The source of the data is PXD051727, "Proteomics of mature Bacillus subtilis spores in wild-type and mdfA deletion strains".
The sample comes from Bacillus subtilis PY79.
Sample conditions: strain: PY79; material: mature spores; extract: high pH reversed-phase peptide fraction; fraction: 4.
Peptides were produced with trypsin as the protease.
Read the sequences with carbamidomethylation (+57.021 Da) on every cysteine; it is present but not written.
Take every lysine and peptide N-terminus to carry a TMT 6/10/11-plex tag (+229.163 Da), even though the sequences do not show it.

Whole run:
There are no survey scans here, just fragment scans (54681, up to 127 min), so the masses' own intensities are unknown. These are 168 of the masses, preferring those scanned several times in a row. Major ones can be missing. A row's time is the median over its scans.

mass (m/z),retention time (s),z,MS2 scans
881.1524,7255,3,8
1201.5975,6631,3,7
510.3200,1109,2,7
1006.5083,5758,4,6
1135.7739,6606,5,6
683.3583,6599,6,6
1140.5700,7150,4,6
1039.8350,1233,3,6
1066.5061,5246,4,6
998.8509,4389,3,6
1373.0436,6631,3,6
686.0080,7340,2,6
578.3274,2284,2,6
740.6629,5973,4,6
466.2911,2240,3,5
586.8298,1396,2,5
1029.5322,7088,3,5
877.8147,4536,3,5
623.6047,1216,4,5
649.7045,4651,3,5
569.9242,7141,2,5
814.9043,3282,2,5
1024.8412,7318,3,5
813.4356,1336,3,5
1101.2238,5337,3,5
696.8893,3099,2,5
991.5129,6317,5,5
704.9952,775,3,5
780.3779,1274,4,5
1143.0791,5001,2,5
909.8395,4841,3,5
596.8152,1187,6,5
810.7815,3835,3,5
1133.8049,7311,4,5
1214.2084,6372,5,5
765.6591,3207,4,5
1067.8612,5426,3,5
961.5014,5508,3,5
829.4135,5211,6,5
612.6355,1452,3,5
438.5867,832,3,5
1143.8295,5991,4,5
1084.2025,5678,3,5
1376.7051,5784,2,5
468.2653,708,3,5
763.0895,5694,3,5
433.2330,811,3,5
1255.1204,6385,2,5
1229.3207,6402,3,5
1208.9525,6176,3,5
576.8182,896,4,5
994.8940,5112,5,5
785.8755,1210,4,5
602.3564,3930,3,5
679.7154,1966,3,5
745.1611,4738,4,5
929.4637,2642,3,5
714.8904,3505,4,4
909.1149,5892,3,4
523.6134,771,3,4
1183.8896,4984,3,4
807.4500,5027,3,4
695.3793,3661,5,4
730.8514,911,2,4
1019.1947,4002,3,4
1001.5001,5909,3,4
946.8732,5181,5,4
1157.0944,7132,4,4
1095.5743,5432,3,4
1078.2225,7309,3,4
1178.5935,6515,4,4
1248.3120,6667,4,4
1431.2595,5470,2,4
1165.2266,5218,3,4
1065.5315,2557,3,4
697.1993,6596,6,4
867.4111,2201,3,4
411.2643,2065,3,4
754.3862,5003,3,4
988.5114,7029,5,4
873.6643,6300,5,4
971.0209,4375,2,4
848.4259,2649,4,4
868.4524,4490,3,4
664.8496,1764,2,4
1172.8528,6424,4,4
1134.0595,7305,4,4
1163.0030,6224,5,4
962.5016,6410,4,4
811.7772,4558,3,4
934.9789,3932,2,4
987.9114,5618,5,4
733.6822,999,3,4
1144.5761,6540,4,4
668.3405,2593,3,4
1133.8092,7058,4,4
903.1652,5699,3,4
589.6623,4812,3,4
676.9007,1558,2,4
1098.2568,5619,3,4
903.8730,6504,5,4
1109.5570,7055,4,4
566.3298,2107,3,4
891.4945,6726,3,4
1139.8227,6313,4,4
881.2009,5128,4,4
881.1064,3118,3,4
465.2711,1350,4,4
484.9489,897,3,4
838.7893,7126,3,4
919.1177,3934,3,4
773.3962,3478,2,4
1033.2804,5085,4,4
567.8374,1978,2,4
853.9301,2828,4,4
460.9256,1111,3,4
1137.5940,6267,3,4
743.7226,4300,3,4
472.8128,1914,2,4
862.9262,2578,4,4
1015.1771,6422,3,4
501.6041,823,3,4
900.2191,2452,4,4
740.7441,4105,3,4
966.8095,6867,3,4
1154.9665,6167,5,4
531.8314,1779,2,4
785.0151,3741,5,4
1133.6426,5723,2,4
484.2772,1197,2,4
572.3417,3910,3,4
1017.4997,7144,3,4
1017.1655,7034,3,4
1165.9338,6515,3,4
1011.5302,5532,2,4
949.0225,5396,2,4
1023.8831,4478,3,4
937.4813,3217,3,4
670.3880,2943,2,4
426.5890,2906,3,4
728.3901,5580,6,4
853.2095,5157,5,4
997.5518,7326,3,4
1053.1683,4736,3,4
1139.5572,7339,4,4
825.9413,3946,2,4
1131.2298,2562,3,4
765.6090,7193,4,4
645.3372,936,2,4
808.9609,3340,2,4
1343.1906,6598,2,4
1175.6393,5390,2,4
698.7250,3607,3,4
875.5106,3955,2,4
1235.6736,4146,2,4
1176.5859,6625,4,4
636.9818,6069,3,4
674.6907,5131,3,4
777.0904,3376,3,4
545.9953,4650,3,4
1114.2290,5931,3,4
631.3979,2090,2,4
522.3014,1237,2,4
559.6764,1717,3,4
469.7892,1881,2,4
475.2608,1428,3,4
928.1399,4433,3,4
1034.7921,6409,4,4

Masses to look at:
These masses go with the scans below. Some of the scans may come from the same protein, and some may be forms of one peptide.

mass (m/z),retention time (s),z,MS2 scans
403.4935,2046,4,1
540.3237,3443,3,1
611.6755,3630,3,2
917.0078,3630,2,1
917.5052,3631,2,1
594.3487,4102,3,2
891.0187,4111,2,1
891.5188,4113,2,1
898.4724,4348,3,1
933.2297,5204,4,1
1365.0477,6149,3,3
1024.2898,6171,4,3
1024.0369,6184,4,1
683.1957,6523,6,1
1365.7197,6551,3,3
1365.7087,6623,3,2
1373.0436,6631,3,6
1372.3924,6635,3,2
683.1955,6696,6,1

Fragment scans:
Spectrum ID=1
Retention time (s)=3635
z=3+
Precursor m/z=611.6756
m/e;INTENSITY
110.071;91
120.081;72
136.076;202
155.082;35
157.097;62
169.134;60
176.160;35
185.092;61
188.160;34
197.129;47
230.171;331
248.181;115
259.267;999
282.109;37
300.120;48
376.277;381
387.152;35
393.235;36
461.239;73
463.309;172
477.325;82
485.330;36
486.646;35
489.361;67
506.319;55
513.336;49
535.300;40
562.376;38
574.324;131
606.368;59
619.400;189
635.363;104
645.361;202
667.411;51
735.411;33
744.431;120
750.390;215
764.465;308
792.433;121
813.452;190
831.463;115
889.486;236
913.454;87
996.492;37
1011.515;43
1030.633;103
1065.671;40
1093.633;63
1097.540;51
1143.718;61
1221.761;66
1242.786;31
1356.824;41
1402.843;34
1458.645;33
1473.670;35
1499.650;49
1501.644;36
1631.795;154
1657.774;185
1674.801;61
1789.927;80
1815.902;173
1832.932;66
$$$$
Ion assignments:
  376.277 y1
  477.325 y2
  606.368 y3
  735.411 y4
  792.433 y5
  889.486 y6
  461.239 b2
  574.324 b3
  645.361 b4
  744.431 b5
  831.463 b6
  813.452 b6-H2O
  230.171 whole tag
Peptide call: CALAVSIPGEETK
Certainty: 99%

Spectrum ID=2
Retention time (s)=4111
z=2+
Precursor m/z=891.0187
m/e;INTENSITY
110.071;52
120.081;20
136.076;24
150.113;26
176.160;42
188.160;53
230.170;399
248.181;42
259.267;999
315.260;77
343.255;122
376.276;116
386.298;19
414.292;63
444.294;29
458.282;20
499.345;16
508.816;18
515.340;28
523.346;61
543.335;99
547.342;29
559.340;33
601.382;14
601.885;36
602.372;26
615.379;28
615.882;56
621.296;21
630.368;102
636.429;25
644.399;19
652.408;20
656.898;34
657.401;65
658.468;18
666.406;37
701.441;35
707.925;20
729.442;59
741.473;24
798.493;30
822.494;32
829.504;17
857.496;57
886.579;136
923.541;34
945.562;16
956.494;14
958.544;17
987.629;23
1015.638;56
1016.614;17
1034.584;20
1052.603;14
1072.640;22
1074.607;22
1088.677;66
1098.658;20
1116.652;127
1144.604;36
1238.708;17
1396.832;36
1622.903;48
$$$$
Ion assignments:
  376.276 y1
  523.346 y2
  636.429 y3
  822.494 y5
  923.541 y6
  343.255 b1
  414.292 b2
  543.335 b3
  630.368 b4
  729.442 b5
  857.496 b6
  958.544 b7
  1144.604 b9
  315.260 a1
  386.298 a2
  515.340 a3
  602.372 a4
  701.441 a5
  829.504 a6
  120.081 imm(F)
  230.170 whole tag
Peptide call: LAESVQTGEIFK isolated at M+1
Certainty: 99%

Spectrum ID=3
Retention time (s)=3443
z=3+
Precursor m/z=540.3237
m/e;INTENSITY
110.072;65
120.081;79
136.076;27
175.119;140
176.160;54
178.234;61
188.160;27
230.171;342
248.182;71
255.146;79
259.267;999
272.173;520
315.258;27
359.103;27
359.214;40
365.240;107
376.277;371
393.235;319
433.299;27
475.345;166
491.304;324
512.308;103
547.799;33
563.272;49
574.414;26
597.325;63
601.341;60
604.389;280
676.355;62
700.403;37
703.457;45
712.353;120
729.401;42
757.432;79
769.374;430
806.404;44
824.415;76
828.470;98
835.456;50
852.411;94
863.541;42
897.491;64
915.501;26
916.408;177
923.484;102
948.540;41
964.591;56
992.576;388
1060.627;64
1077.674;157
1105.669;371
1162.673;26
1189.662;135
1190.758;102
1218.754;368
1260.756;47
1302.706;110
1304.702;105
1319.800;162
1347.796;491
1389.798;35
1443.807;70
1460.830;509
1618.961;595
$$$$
Ion assignments:
  175.119 y1
  272.173 y2
  1260.756 y8
  359.214 b1
  863.541 b3
  992.576 b4
  1105.669 b5
  1218.754 b6
  1347.796 b7
  255.146 y2-NH3
  964.591 a4
  1077.674 a5
  1190.758 a6
  1319.800 a7
  1618.961 precursor
  120.081 imm(F)
  230.171 whole tag
Peptide call: EFKEILEPR
Certainty: 85%
Could also be: something else (confidence 15%)
Probable co-eluting peptide: YFGDGM[Oxidation]VIDK (3+), giving y1 376.277, y2 491.304, b3 597.325, y3 604.389, y4 703.457, b4 712.353, b5 769.374, b6 916.408

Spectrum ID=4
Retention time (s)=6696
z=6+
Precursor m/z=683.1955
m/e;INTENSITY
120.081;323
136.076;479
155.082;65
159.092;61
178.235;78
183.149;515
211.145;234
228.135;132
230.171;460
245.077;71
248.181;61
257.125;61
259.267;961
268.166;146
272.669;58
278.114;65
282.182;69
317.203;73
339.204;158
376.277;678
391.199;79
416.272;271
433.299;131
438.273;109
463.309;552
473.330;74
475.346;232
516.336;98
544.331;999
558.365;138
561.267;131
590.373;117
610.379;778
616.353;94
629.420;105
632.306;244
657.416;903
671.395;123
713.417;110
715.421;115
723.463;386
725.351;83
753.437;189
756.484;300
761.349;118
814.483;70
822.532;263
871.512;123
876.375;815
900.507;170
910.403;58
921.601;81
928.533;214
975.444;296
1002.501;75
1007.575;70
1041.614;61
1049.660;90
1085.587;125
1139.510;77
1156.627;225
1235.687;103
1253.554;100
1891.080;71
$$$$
Ion assignments:
  376.277 y1
  463.309 y2
  610.379 y3
  723.463 y4
  822.532 y5
  921.601 y6
  1049.660 y8
  317.203 b1
  416.272 b2
  544.331 b3
  657.416 b4
  756.484 b5
  871.512 b6
  928.533 b7
  1041.614 b8
  516.336 a3
  629.420 a4
  155.082 int(GP)
  183.149 int(PI-CO)
  211.145 int(PI)
  228.135 int(VQ)
  245.077 int(DE)
  268.166 int(GPI)
  339.204 int(PIGA)
  438.273 int(PIGAV)
  120.081 imm(F)
  136.076 imm(Y)
  230.171 whole tag
Peptide call: SVQLVN[Deamidated]GIDEDM[Oxidation]NSYTVGPIVANGDPIGAVVIFSK
Certainty: 90%

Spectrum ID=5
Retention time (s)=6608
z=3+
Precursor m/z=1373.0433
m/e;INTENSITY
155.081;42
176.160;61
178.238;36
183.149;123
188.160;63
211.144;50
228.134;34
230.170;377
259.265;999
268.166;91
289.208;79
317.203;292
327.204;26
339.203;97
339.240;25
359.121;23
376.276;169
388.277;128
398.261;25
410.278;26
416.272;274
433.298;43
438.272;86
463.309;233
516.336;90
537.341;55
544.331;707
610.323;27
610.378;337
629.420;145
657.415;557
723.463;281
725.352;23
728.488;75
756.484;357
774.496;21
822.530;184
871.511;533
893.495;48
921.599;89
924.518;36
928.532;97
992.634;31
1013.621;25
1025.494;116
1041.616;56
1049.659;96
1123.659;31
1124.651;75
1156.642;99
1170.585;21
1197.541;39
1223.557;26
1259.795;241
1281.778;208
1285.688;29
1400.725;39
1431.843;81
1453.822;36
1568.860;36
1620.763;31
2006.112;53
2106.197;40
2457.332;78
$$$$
Ion assignments:
  376.276 y1
  463.309 y2
  610.378 y3
  723.463 y4
  822.530 y5
  921.599 y6
  992.634 y7
  1049.659 y8
  1259.795 y10
  2106.197 y19
  2457.332 y22
  317.203 b1
  416.272 b2
  544.331 b3
  657.415 b4
  756.484 b5
  398.261 b2-H2O
  289.208 a1
  388.277 a2
  516.336 a3
  629.420 a4
  728.488 a5
  155.081 int(GP)
  183.149 int(PI-CO)
  211.144 int(PI)
  228.134 int(VQ)
  268.166 int(GPI)
  327.204 int(LVN)
  339.203 int(PIGA)
  438.272 int(PIGAV)
  537.341 int(PIGAVV)
  230.170 whole tag
Peptide call: SVQLVNGIDEDM[Oxidation]NSYTVGPIVANGDPIGAVVIFSK + an aluminium ion in place of three protons (+23.958 Da) (site open)
Certainty: 40%
Could also be: something else (confidence 60%)

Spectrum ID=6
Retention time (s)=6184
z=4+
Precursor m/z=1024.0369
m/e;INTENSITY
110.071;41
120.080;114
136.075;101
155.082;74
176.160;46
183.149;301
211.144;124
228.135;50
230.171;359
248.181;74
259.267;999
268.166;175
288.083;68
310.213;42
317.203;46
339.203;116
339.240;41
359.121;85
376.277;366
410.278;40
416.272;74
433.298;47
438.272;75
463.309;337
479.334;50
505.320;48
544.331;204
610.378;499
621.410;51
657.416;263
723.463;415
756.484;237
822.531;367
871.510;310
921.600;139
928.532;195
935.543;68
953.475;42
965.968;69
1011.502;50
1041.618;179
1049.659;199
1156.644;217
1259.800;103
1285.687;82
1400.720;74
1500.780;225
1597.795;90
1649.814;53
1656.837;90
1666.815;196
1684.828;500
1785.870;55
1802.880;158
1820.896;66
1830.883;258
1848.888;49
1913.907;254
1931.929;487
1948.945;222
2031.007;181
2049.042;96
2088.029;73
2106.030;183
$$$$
Relative to scan 4, the neutral mass is about 1.01 Da lighter. Shared peaks include that scan's b5, y1, y2, y3, y4, y5, y6 and y8.
Ion assignments:
  376.277 y1
  463.309 y2
  610.378 y3
  723.463 y4
  822.531 y5
  921.600 y6
  1049.659 y8
  1259.800 y10
  1041.618 y19²⁺
  317.203 b1
  416.272 b2
  544.331 b3
  657.416 b4
  756.484 b5
  228.135 int(GAV)
  268.166 int(GPI)
  310.213 int(PIV)
  339.203 int(PIGA)
  438.272 int(PIGAV)
  120.080 imm(F)
  136.075 imm(Y)
  230.171 whole tag
Peptide call: SVQLVNGIDEDM[Oxidation]NSYTVGPIVANGDPIGAVVIFSK
Certainty: 90%

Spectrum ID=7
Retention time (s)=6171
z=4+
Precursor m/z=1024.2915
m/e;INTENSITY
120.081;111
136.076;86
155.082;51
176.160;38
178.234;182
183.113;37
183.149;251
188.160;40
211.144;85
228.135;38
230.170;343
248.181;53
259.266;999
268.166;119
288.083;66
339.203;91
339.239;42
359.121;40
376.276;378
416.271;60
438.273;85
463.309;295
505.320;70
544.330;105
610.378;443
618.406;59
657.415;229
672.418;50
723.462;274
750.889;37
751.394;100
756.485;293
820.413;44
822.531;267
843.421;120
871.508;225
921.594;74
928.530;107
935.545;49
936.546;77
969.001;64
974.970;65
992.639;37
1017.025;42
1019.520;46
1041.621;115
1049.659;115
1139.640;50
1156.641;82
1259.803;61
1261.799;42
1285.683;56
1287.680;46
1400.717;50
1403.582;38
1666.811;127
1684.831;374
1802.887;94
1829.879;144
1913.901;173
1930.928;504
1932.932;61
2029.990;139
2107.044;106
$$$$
The same neutral mass as scan 4, at another charge, but 9 min earlier. Shared peaks include scan 4's b8, y1, y2, y3, y4, y5, y6 and y8.
Ion assignments:
  376.276 y1
  463.309 y2
  610.378 y3
  723.462 y4
  822.531 y5
  921.594 y6
  992.639 y7
  1049.659 y8
  1259.803 y10
  416.271 b2
  544.330 b3
  657.415 b4
  756.485 b5
  871.508 b6
  928.530 b7
  1041.621 b8
  1156.641 b9
  1285.683 b10
  1400.717 b11
  1684.831 b14-CH4SO
  228.135 int(GAV)
  268.166 int(GPI)
  339.203 int(PIGA)
  438.273 int(PIGAV)
  120.081 imm(F)
  136.076 imm(Y)
  230.170 whole tag
Peptide call: SVQLVN[Deamidated]GIDEDM[Oxidation]NSYTVGPIVANGDPIGAVVIFSK
Certainty: 98%

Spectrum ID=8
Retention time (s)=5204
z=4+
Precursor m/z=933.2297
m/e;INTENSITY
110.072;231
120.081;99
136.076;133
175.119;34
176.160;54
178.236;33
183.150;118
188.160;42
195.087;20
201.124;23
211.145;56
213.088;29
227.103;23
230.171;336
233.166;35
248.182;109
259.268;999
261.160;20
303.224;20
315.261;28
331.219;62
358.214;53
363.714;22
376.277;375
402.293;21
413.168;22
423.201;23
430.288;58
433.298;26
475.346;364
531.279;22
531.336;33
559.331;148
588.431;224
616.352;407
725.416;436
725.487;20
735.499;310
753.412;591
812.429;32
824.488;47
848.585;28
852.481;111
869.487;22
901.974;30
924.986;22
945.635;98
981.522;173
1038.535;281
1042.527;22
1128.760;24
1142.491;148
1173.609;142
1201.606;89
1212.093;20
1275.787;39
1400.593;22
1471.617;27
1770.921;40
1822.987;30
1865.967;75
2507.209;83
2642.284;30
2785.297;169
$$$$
Ion assignments:
  376.277 y1
  475.346 y2
  588.431 y3
  735.499 y4
  848.585 y5
  945.635 y6
  331.219 b1
  430.288 b2
  559.331 b3
  616.352 b4
  753.412 b5
  852.481 b6
  981.522 b7
  1201.606 b9
  2507.209 b21
  2785.297 b23
  303.224 a1
  402.293 a2
  531.336 a3
  725.416 a5
  824.488 a6
  1173.609 a9
  183.150 int(PI-CO)
  195.087 int(GH)
  211.145 int(PI)
  213.088 int(DP)
  227.103 int(EP)
  233.166 int(IF-CO)
  261.160 int(IF)
  358.214 int(PIF)
  423.201 int(VEGH)
  110.072 imm(H)
  120.081 imm(F)
  136.076 imm(Y)
  230.171 whole tag
Peptide call: TVEGHVEGYIAEEPRGEYGFGYDPIFIVK
Certainty: 90%

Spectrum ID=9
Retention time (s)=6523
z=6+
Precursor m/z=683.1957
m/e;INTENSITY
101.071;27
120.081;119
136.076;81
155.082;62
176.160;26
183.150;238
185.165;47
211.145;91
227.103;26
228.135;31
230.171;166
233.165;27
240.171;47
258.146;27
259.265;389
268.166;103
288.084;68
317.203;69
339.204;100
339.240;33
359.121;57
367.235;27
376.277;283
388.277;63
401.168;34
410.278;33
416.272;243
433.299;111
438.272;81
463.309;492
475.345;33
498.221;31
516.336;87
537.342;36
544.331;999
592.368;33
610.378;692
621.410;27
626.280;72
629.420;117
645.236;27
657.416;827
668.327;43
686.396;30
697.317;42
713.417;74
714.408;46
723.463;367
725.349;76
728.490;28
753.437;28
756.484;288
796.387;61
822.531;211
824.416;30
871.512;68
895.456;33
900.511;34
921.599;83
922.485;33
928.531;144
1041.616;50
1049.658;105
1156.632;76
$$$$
Same precursor as scan 4, but 3 min earlier. The peaks in common include scan 4's b8, y1, y2, y3, y4, y5, y6 and y8.
Ion assignments:
  376.277 y1
  463.309 y2
  610.378 y3
  723.463 y4
  822.531 y5
  921.599 y6
  1049.658 y8
  317.203 b1
  416.272 b2
  544.331 b3
  657.416 b4
  756.484 b5
  871.512 b6
  928.531 b7
  1041.616 b8
  592.368 y3-H2O
  388.277 a2
  516.336 a3
  629.420 a4
  728.490 a5
  155.082 int(GP)
  183.150 int(PI-CO)
  211.145 int(PI)
  228.135 int(VQ)
  258.146 int(TVG)
  268.166 int(GPI)
  339.204 int(PIGA)
  367.235 int(VGPI)
  401.168 int(N[Deamidated]GID)
  438.272 int(PIGAV)
  537.342 int(PIGAVV)
  101.071 imm(Q)
  120.081 imm(F)
  136.076 imm(Y)
  230.171 whole tag
Peptide call: SVQLVN[Deamidated]GIDEDM[Oxidation]NSYTVGPIVANGDPIGAVVIFSK
Certainty: 90%

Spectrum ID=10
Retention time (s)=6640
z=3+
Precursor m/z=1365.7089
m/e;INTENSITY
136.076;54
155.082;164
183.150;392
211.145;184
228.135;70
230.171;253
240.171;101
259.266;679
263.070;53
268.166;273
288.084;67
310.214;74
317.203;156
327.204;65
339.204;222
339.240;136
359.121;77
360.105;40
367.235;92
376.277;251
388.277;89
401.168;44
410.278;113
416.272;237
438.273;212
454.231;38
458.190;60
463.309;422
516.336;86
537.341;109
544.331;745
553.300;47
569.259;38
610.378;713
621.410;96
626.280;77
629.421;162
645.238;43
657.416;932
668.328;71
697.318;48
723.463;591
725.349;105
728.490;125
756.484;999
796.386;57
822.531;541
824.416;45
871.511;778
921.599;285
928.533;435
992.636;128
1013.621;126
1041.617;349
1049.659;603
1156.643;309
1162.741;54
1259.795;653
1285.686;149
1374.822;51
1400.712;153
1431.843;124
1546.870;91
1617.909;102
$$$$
Against scan 7, the neutral mass is about 0.97 Da heavier. The peaks in common include that scan's y2, y3, y4, y5, y6, y7, y8 and y10.
Ion assignments:
  376.277 y1
  463.309 y2
  610.378 y3
  723.463 y4
  822.531 y5
  921.599 y6
  992.636 y7
  1049.659 y8
  1162.741 y9
  1259.795 y10
  1374.822 y11
  1431.843 y12
  1546.870 y13
  1617.909 y14
  317.203 b1
  416.272 b2
  544.331 b3
  657.416 b4
  756.484 b5
  871.511 b6
  928.533 b7
  1041.617 b8
  1156.643 b9
  1285.686 b10
  1400.712 b11
  388.277 a2
  516.336 a3
  629.421 a4
  728.490 a5
  1013.621 a8
  155.082 int(GP)
  183.150 int(PI-CO)
  211.145 int(PI)
  228.135 int(VQ)
  263.070 int(DM[Oxidation])
  268.166 int(GPI)
  288.084 int(N[Deamidated]GD)
  310.214 int(PIV)
  327.204 int(GAVV)
  339.204 int(PIGA)
  359.121 int(AN[Deamidated]GD)
  360.105 int(DED)
  367.235 int(VGPI)
  401.168 int(N[Deamidated]GID)
  438.273 int(PIGAV)
  537.341 int(PIGAVV)
  553.300 int(PIVAN[Deamidated]G)
  136.076 imm(Y)
  230.171 whole tag
Peptide call: SVQLVN[Deamidated]GIDEDM[Oxidation]NSYTVGPIVAN[Deamidated]GDPIGAVVIFSK
Certainty: 98%

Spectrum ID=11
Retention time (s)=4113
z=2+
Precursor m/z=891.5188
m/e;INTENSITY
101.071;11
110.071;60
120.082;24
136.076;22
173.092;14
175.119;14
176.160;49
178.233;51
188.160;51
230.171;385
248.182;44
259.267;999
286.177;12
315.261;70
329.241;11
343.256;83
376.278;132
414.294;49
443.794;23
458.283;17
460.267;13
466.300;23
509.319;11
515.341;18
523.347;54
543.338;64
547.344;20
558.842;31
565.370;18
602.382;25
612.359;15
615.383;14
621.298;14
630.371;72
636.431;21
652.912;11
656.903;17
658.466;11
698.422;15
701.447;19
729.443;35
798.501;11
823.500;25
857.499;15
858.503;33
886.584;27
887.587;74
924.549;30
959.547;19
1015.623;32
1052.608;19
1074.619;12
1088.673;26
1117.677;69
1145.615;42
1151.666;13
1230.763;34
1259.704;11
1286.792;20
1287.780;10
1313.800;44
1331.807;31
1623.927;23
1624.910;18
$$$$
Ion assignments:
  376.278 y1
  523.347 y2
  636.431 y3
  343.256 b1
  414.294 b2
  543.338 b3
  630.371 b4
  729.443 b5
  857.499 b6
  612.359 b4-H2O
  315.261 a1
  515.341 a3
  701.447 a5
  101.071 imm(Q)
  120.082 imm(F)
  230.171 whole tag
  858.503 b6 13C
Peptide call: LAESVQTGEIFK isolated at M+2
Certainty: 99%

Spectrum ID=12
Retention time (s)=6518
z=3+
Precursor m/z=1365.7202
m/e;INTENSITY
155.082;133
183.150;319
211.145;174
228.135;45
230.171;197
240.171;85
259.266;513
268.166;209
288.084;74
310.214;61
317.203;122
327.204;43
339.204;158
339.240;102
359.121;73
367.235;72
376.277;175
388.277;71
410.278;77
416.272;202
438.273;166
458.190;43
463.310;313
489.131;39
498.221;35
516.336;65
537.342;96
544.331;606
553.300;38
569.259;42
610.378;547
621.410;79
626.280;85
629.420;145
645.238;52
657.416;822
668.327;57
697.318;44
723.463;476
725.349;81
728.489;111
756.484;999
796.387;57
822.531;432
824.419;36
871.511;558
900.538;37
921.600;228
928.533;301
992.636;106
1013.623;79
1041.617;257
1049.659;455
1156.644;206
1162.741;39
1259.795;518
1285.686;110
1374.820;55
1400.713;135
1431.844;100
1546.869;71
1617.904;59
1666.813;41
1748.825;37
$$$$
Same precursor as scan 10, but 2 min earlier. Shared peaks include scan 10's y7, y8, y9, y10, y11, y12, y13 and y14.
Ion assignments:
  376.277 y1
  463.310 y2
  610.378 y3
  723.463 y4
  822.531 y5
  921.600 y6
  992.636 y7
  1049.659 y8
  1162.741 y9
  1259.795 y10
  1374.820 y11
  1431.844 y12
  1546.869 y13
  1617.904 y14
  317.203 b1
  416.272 b2
  544.331 b3
  657.416 b4
  756.484 b5
  871.511 b6
  928.533 b7
  1041.617 b8
  1156.644 b9
  1285.686 b10
  1400.713 b11
  1748.825 b14
  388.277 a2
  516.336 a3
  629.420 a4
  728.489 a5
  900.538 a7
  1013.623 a8
  155.082 int(GP)
  183.150 int(PI-CO)
  211.145 int(PI)
  228.135 int(VQ)
  268.166 int(GPI)
  288.084 int(N[Deamidated]GD)
  310.214 int(PIV)
  327.204 int(GAVV)
  339.204 int(PIGA)
  359.121 int(AN[Deamidated]GD)
  367.235 int(VGPI)
  438.273 int(PIGAV)
  537.342 int(PIGAVV)
  553.300 int(PIVAN[Deamidated]G)
  230.171 whole tag
Peptide call: SVQLVN[Deamidated]GIDEDM[Oxidation]NSYTVGPIVAN[Deamidated]GDPIGAVVIFSK
Certainty: 95%

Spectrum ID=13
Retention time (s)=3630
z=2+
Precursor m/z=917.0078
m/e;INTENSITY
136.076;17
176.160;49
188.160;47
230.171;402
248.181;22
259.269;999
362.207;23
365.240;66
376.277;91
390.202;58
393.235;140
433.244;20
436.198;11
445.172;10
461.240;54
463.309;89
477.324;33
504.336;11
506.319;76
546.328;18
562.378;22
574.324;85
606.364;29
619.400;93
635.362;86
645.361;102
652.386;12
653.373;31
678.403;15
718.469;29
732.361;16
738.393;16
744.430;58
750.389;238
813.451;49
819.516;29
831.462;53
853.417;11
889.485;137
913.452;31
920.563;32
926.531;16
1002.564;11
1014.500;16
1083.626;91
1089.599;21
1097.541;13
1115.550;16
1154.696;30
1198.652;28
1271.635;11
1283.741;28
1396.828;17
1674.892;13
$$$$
The same neutral mass as scan 1, in a different charge state and at about the same time. Recurring here: scan 1's b3, b4, b5, b6, y1, y2, y3 and y6.
Ion assignments:
  376.277 y1
  477.324 y2
  606.364 y3
  889.485 y6
  1002.564 y7
  1089.599 y8
  390.202 b1
  461.240 b2
  574.324 b3
  645.361 b4
  744.430 b5
  831.462 b6
  813.451 b6-H2O
  926.531 b7-H2O
  362.207 a1
  433.244 a2
  546.328 a3
  230.171 whole tag
Peptide call: CALAVSIPGEETK
Certainty: 90%

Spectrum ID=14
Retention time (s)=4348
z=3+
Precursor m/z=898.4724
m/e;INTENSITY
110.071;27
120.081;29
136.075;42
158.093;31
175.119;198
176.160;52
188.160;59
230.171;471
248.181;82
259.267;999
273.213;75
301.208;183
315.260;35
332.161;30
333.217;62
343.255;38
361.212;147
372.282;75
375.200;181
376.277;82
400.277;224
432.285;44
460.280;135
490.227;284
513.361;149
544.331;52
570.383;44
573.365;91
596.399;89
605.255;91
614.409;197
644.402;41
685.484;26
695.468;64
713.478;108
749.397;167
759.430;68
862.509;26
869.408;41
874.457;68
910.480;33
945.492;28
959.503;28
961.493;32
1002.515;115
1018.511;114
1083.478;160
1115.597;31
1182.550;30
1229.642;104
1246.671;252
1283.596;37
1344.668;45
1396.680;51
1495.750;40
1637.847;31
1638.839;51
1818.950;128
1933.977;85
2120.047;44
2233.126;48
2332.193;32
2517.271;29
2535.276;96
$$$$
Ion assignments:
  175.119 y1
  749.397 y7
  375.200 y7²⁺
  1246.671 y12
  1818.950 y18
  1933.977 y19
  2120.047 y21
  2233.126 y22
  2332.193 y23
  361.212 b1
  460.280 b2
  573.365 b3
  644.402 b4
  759.430 b5
  874.457 b6
  961.493 b7
  1018.511 b8
  158.093 y1-NH3
  945.492 y9-NH3
  1002.515 y10-NH3
  1115.597 y11-NH3
  1229.642 y12-NH3
  1344.668 y13-NH3
  333.217 a1
  432.285 a2
  136.075 imm(Y)
  230.171 whole tag
Peptide call: MVIADDSGLSIDNLGGRPGVYSAR isolated at M+1
Certainty: 90%

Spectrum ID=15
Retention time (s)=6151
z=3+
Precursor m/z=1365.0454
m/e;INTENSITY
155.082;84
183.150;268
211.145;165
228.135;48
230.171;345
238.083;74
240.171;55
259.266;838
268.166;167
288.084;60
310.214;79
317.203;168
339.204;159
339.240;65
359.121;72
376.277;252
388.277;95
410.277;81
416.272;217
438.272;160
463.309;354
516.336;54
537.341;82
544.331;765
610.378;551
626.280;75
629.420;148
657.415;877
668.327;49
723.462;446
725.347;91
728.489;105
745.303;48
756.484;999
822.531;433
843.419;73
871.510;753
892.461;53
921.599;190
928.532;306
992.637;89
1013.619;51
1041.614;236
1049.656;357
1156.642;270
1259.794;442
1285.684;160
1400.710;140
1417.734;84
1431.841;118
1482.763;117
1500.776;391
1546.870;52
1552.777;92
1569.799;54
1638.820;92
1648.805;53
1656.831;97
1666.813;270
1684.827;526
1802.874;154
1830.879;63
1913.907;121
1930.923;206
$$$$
The same neutral mass as scan 6, in a different charge state. Recurring here: that scan's y2, y3, y4, y5, y6, y8, y10 and y19²⁺.
Ion assignments:
  376.277 y1
  463.309 y2
  610.378 y3
  723.462 y4
  822.531 y5
  921.599 y6
  992.637 y7
  1049.656 y8
  1259.794 y10
  1431.841 y12
  1041.614 y19²⁺
  317.203 b1
  416.272 b2
  544.331 b3
  657.415 b4
  756.484 b5
  1482.763 b12-CH4SO
  388.277 a2
  516.336 a3
  629.420 a4
  728.489 a5
  155.082 int(GP)
  183.150 int(PI-CO)
  211.145 int(PI)
  228.135 int(VQ)
  268.166 int(GPI)
  310.214 int(PIV)
  339.204 int(PIGA)
  438.272 int(PIGAV)
  537.341 int(PIGAVV)
  230.171 whole tag
Peptide call: SVQLVNGIDEDM[Oxidation]NSYTVGPIVANGDPIGAVVIFSK
Certainty: 90%

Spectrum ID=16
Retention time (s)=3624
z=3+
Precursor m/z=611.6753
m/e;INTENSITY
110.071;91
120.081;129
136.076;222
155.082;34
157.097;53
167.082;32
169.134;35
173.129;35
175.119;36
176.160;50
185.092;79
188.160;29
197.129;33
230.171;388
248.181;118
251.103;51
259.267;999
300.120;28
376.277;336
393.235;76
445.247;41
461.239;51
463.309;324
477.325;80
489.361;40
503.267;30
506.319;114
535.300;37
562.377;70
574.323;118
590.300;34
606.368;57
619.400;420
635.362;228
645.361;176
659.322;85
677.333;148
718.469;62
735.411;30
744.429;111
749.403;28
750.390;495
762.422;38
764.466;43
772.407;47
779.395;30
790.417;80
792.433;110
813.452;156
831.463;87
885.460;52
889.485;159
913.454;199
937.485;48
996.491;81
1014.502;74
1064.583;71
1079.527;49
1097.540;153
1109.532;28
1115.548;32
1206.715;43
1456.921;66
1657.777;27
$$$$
Same precursor as scan 1 and at about the same time. The peaks in common include that scan's b5, b6, y1, y2, y3, y4, y5 and y6.
Ion assignments:
  376.277 y1
  477.325 y2
  606.368 y3
  735.411 y4
  792.433 y5
  889.485 y6
  445.247 y6²⁺
  461.239 b2
  574.323 b3
  645.361 b4
  744.429 b5
  831.463 b6
  813.452 b6-H2O
  230.171 whole tag
Peptide call: CALAVSIPGEETK
Certainty: 99%

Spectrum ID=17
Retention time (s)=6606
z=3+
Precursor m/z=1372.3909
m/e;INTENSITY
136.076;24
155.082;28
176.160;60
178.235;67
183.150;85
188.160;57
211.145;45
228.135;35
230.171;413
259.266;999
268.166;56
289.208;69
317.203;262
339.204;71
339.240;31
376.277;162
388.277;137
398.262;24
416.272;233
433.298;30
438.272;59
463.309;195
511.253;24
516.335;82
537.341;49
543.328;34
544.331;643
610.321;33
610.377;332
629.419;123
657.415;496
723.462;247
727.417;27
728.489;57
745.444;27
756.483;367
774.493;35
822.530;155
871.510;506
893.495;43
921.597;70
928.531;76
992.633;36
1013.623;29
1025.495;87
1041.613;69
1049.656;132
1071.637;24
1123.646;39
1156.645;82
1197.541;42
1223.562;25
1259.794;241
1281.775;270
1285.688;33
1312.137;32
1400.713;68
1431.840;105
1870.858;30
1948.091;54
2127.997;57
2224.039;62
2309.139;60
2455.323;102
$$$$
Against scan 6, this peptide measures about 22.03 Da heavier. Shared peaks include that scan's y1, y2, y3, y4, y5, y6, y8 and y10.
Ion assignments:
  376.277 y1
  463.309 y2
  610.377 y3
  723.462 y4
  822.530 y5
  921.597 y6
  992.633 y7
  1049.656 y8
  1259.794 y10
  727.417 y12²⁺
  317.203 b1
  416.272 b2
  544.331 b3
  657.415 b4
  756.483 b5
  398.262 b2-H2O
  289.208 a1
  388.277 a2
  516.335 a3
  629.419 a4
  728.489 a5
  155.082 int(GP)
  183.150 int(PI-CO)
  211.145 int(PI)
  228.135 int(VQ)
  268.166 int(GPI)
  339.204 int(PIGA)
  438.272 int(PIGAV)
  537.341 int(PIGAVV)
  136.076 imm(Y)
  230.171 whole tag
Peptide call: SVQLVNGIDEDM[Oxidation]NSYTVGPIVANGDPIGAVVIFSK plus a sodium ion in place of a proton (+21.982 Da), site not determined
Certainty: 90%

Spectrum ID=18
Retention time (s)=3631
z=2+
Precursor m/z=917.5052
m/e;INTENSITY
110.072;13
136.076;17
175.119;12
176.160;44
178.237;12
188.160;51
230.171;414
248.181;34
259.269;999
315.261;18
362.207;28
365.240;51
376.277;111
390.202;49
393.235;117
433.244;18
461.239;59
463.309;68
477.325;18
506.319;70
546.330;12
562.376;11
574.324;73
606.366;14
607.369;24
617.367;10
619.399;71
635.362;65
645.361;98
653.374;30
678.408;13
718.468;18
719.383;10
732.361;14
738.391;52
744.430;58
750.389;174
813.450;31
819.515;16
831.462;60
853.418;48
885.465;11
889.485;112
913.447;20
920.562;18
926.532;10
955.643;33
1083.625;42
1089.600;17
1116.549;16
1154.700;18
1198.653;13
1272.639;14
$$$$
Ion assignments:
  376.277 y1
  477.325 y2
  606.366 y3
  889.485 y6
  1089.600 y8
  390.202 b1
  461.239 b2
  574.324 b3
  645.361 b4
  744.430 b5
  831.462 b6
  813.450 b6-H2O
  926.532 b7-H2O
  362.207 a1
  433.244 a2
  546.330 a3
  617.367 a4
  230.171 whole tag
  607.369 y3 13C
Peptide call: CALAVSIPGEETK isolated at M+1
Certainty: 90%

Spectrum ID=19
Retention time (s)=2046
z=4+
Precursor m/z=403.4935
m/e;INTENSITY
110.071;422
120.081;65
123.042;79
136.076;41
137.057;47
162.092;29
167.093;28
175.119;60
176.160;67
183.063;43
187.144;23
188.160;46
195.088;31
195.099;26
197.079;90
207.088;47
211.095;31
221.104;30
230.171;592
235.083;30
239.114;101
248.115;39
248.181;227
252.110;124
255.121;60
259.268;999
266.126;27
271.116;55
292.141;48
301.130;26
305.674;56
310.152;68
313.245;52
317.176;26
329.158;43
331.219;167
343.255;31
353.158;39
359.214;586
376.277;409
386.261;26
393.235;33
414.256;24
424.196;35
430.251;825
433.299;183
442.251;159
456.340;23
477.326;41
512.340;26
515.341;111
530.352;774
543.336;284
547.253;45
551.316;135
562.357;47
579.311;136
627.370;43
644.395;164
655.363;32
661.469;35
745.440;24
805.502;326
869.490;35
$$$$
Ion assignments:
  376.277 y1
  433.299 y2
  530.352 y3
  644.395 y4
  359.214 b1
  430.251 b2
  543.336 b3
  512.340 y3-H2O
  627.370 y4-NH3
  331.219 a1
  515.341 a3
  221.104 int(TH-H2O)
  239.114 int(TH)
  252.110 int(HN)
  292.141 int(ATH-H2O)
  310.152 int(ATH)
  353.158 int(THN)
  424.196 int(ATHN)
  110.071 imm(H)
  230.171 whole tag
Peptide call: EAIIATHNPGK isolated at M+2
Certainty: 99%

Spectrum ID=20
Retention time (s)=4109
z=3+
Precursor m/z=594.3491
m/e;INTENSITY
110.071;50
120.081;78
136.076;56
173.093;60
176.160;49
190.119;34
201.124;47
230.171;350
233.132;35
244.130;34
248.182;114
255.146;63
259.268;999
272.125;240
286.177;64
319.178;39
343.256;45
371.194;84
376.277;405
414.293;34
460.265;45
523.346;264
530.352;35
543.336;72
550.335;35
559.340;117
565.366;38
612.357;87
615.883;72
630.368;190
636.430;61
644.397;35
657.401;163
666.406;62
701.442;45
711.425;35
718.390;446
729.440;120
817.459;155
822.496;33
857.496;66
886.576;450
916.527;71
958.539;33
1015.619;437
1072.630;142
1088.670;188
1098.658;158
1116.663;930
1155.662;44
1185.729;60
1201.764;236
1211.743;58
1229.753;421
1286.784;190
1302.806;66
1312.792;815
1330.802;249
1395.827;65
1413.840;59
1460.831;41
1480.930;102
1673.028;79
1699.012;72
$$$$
Ion assignments:
  376.277 y1
  523.346 y2
  636.430 y3
  822.496 y5
  343.256 b1
  414.293 b2
  543.336 b3
  630.368 b4
  729.440 b5
  857.496 b6
  958.539 b7
  612.357 b4-H2O
  711.425 b5-H2O
  701.442 a5
  120.081 imm(F)
  230.171 whole tag
Peptide call: LAESVQTGEIFK isolated at M+1
Certainty: 99%

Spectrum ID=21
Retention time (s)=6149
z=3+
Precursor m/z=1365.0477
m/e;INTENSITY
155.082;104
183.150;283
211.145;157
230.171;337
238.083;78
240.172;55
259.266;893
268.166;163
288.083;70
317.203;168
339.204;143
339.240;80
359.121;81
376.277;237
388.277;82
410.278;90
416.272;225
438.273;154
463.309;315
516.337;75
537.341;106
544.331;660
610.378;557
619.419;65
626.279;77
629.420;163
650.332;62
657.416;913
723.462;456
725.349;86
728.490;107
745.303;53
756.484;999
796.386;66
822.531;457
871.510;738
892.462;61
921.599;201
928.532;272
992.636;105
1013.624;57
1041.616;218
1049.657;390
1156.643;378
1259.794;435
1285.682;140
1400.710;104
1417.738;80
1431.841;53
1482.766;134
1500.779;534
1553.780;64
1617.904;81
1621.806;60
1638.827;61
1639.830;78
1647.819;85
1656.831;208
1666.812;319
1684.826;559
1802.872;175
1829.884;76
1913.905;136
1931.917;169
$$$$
Same neutral mass as scan 6, at another charge. Shared peaks include that scan's y2, y3, y4, y5, y6, y8, y10 and y19²⁺.
Ion assignments:
  376.277 y1
  463.309 y2
  610.378 y3
  723.462 y4
  822.531 y5
  921.599 y6
  992.636 y7
  1049.657 y8
  1259.794 y10
  1431.841 y12
  1041.616 y19²⁺
  317.203 b1
  416.272 b2
  544.331 b3
  657.416 b4
  756.484 b5
  1482.766 b12-CH4SO
  388.277 a2
  516.337 a3
  629.420 a4
  728.490 a5
  155.082 int(GP)
  183.150 int(PI-CO)
  211.145 int(PI)
  268.166 int(GPI)
  339.204 int(PIGA)
  438.273 int(PIGAV)
  537.341 int(PIGAVV)
  230.171 whole tag
Peptide call: SVQLVNGIDEDM[Oxidation]NSYTVGPIVANGDPIGAVVIFSK
Certainty: 90%

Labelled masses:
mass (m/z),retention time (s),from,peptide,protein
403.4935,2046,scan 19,EAIIATHNPGK isolated at M+2,ysnA
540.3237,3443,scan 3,EFKEILEPR,ysnA
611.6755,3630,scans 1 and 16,CALAVSIPGEETK,ysnA
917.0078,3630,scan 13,CALAVSIPGEETK,ysnA
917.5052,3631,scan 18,CALAVSIPGEETK isolated at M+1,ysnA
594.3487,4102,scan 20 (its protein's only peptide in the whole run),LAESVQTGEIFK isolated at M+1,gbsR (rests on one peptide)
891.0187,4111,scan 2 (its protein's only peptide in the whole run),LAESVQTGEIFK isolated at M+1,gbsR (rests on one peptide)
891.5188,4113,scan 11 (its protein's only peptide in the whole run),LAESVQTGEIFK isolated at M+2,gbsR (rests on one peptide)
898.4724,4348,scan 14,MVIADDSGLSIDNLGGRPGVYSAR isolated at M+1,ysnA
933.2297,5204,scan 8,TVEGHVEGYIAEEPRGEYGFGYDPIFIVK,ysnA
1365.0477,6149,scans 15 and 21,SVQLVNGIDEDM[Oxidation]NSYTVGPIVANGDPIGAVVIFSK,spoVT
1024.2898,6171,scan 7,SVQLVN[Deamidated]GIDEDM[Oxidation]NSYTVGPIVANGDPIGAVVIFSK,spoVT
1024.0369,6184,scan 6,SVQLVNGIDEDM[Oxidation]NSYTVGPIVANGDPIGAVVIFSK,spoVT
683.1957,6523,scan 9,SVQLVN[Deamidated]GIDEDM[Oxidation]NSYTVGPIVANGDPIGAVVIFSK,spoVT
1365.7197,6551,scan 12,SVQLVN[Deamidated]GIDEDM[Oxidation]NSYTVGPIVAN[Deamidated]GDPIGAVVIFSK,spoVT
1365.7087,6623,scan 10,SVQLVN[Deamidated]GIDEDM[Oxidation]NSYTVGPIVAN[Deamidated]GDPIGAVVIFSK,spoVT
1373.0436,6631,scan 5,"SVQLVNGIDEDM[Oxidation]NSYTVGPIVANGDPIGAVVIFSK and an aluminium ion in place of three protons (+23.958 Da), position not fixed by the fragments (only a guess)","spoVT, if the peptide is right"
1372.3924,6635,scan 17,"SVQLVNGIDEDM[Oxidation]NSYTVGPIVANGDPIGAVVIFSK plus a sodium ion in place of a proton (+21.982 Da), site not determined",spoVT
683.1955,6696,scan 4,SVQLVN[Deamidated]GIDEDM[Oxidation]NSYTVGPIVANGDPIGAVVIFSK,spoVT

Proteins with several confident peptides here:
- Scans 1, 3, 8, 13, 14, 16, 18 and 19: 5 peptides of dITP/XTP pyrophosphatase (ysnA, P94558). These scans cover residues 6-16, 19-27, 68-91 and 124-165 of its 198 residues.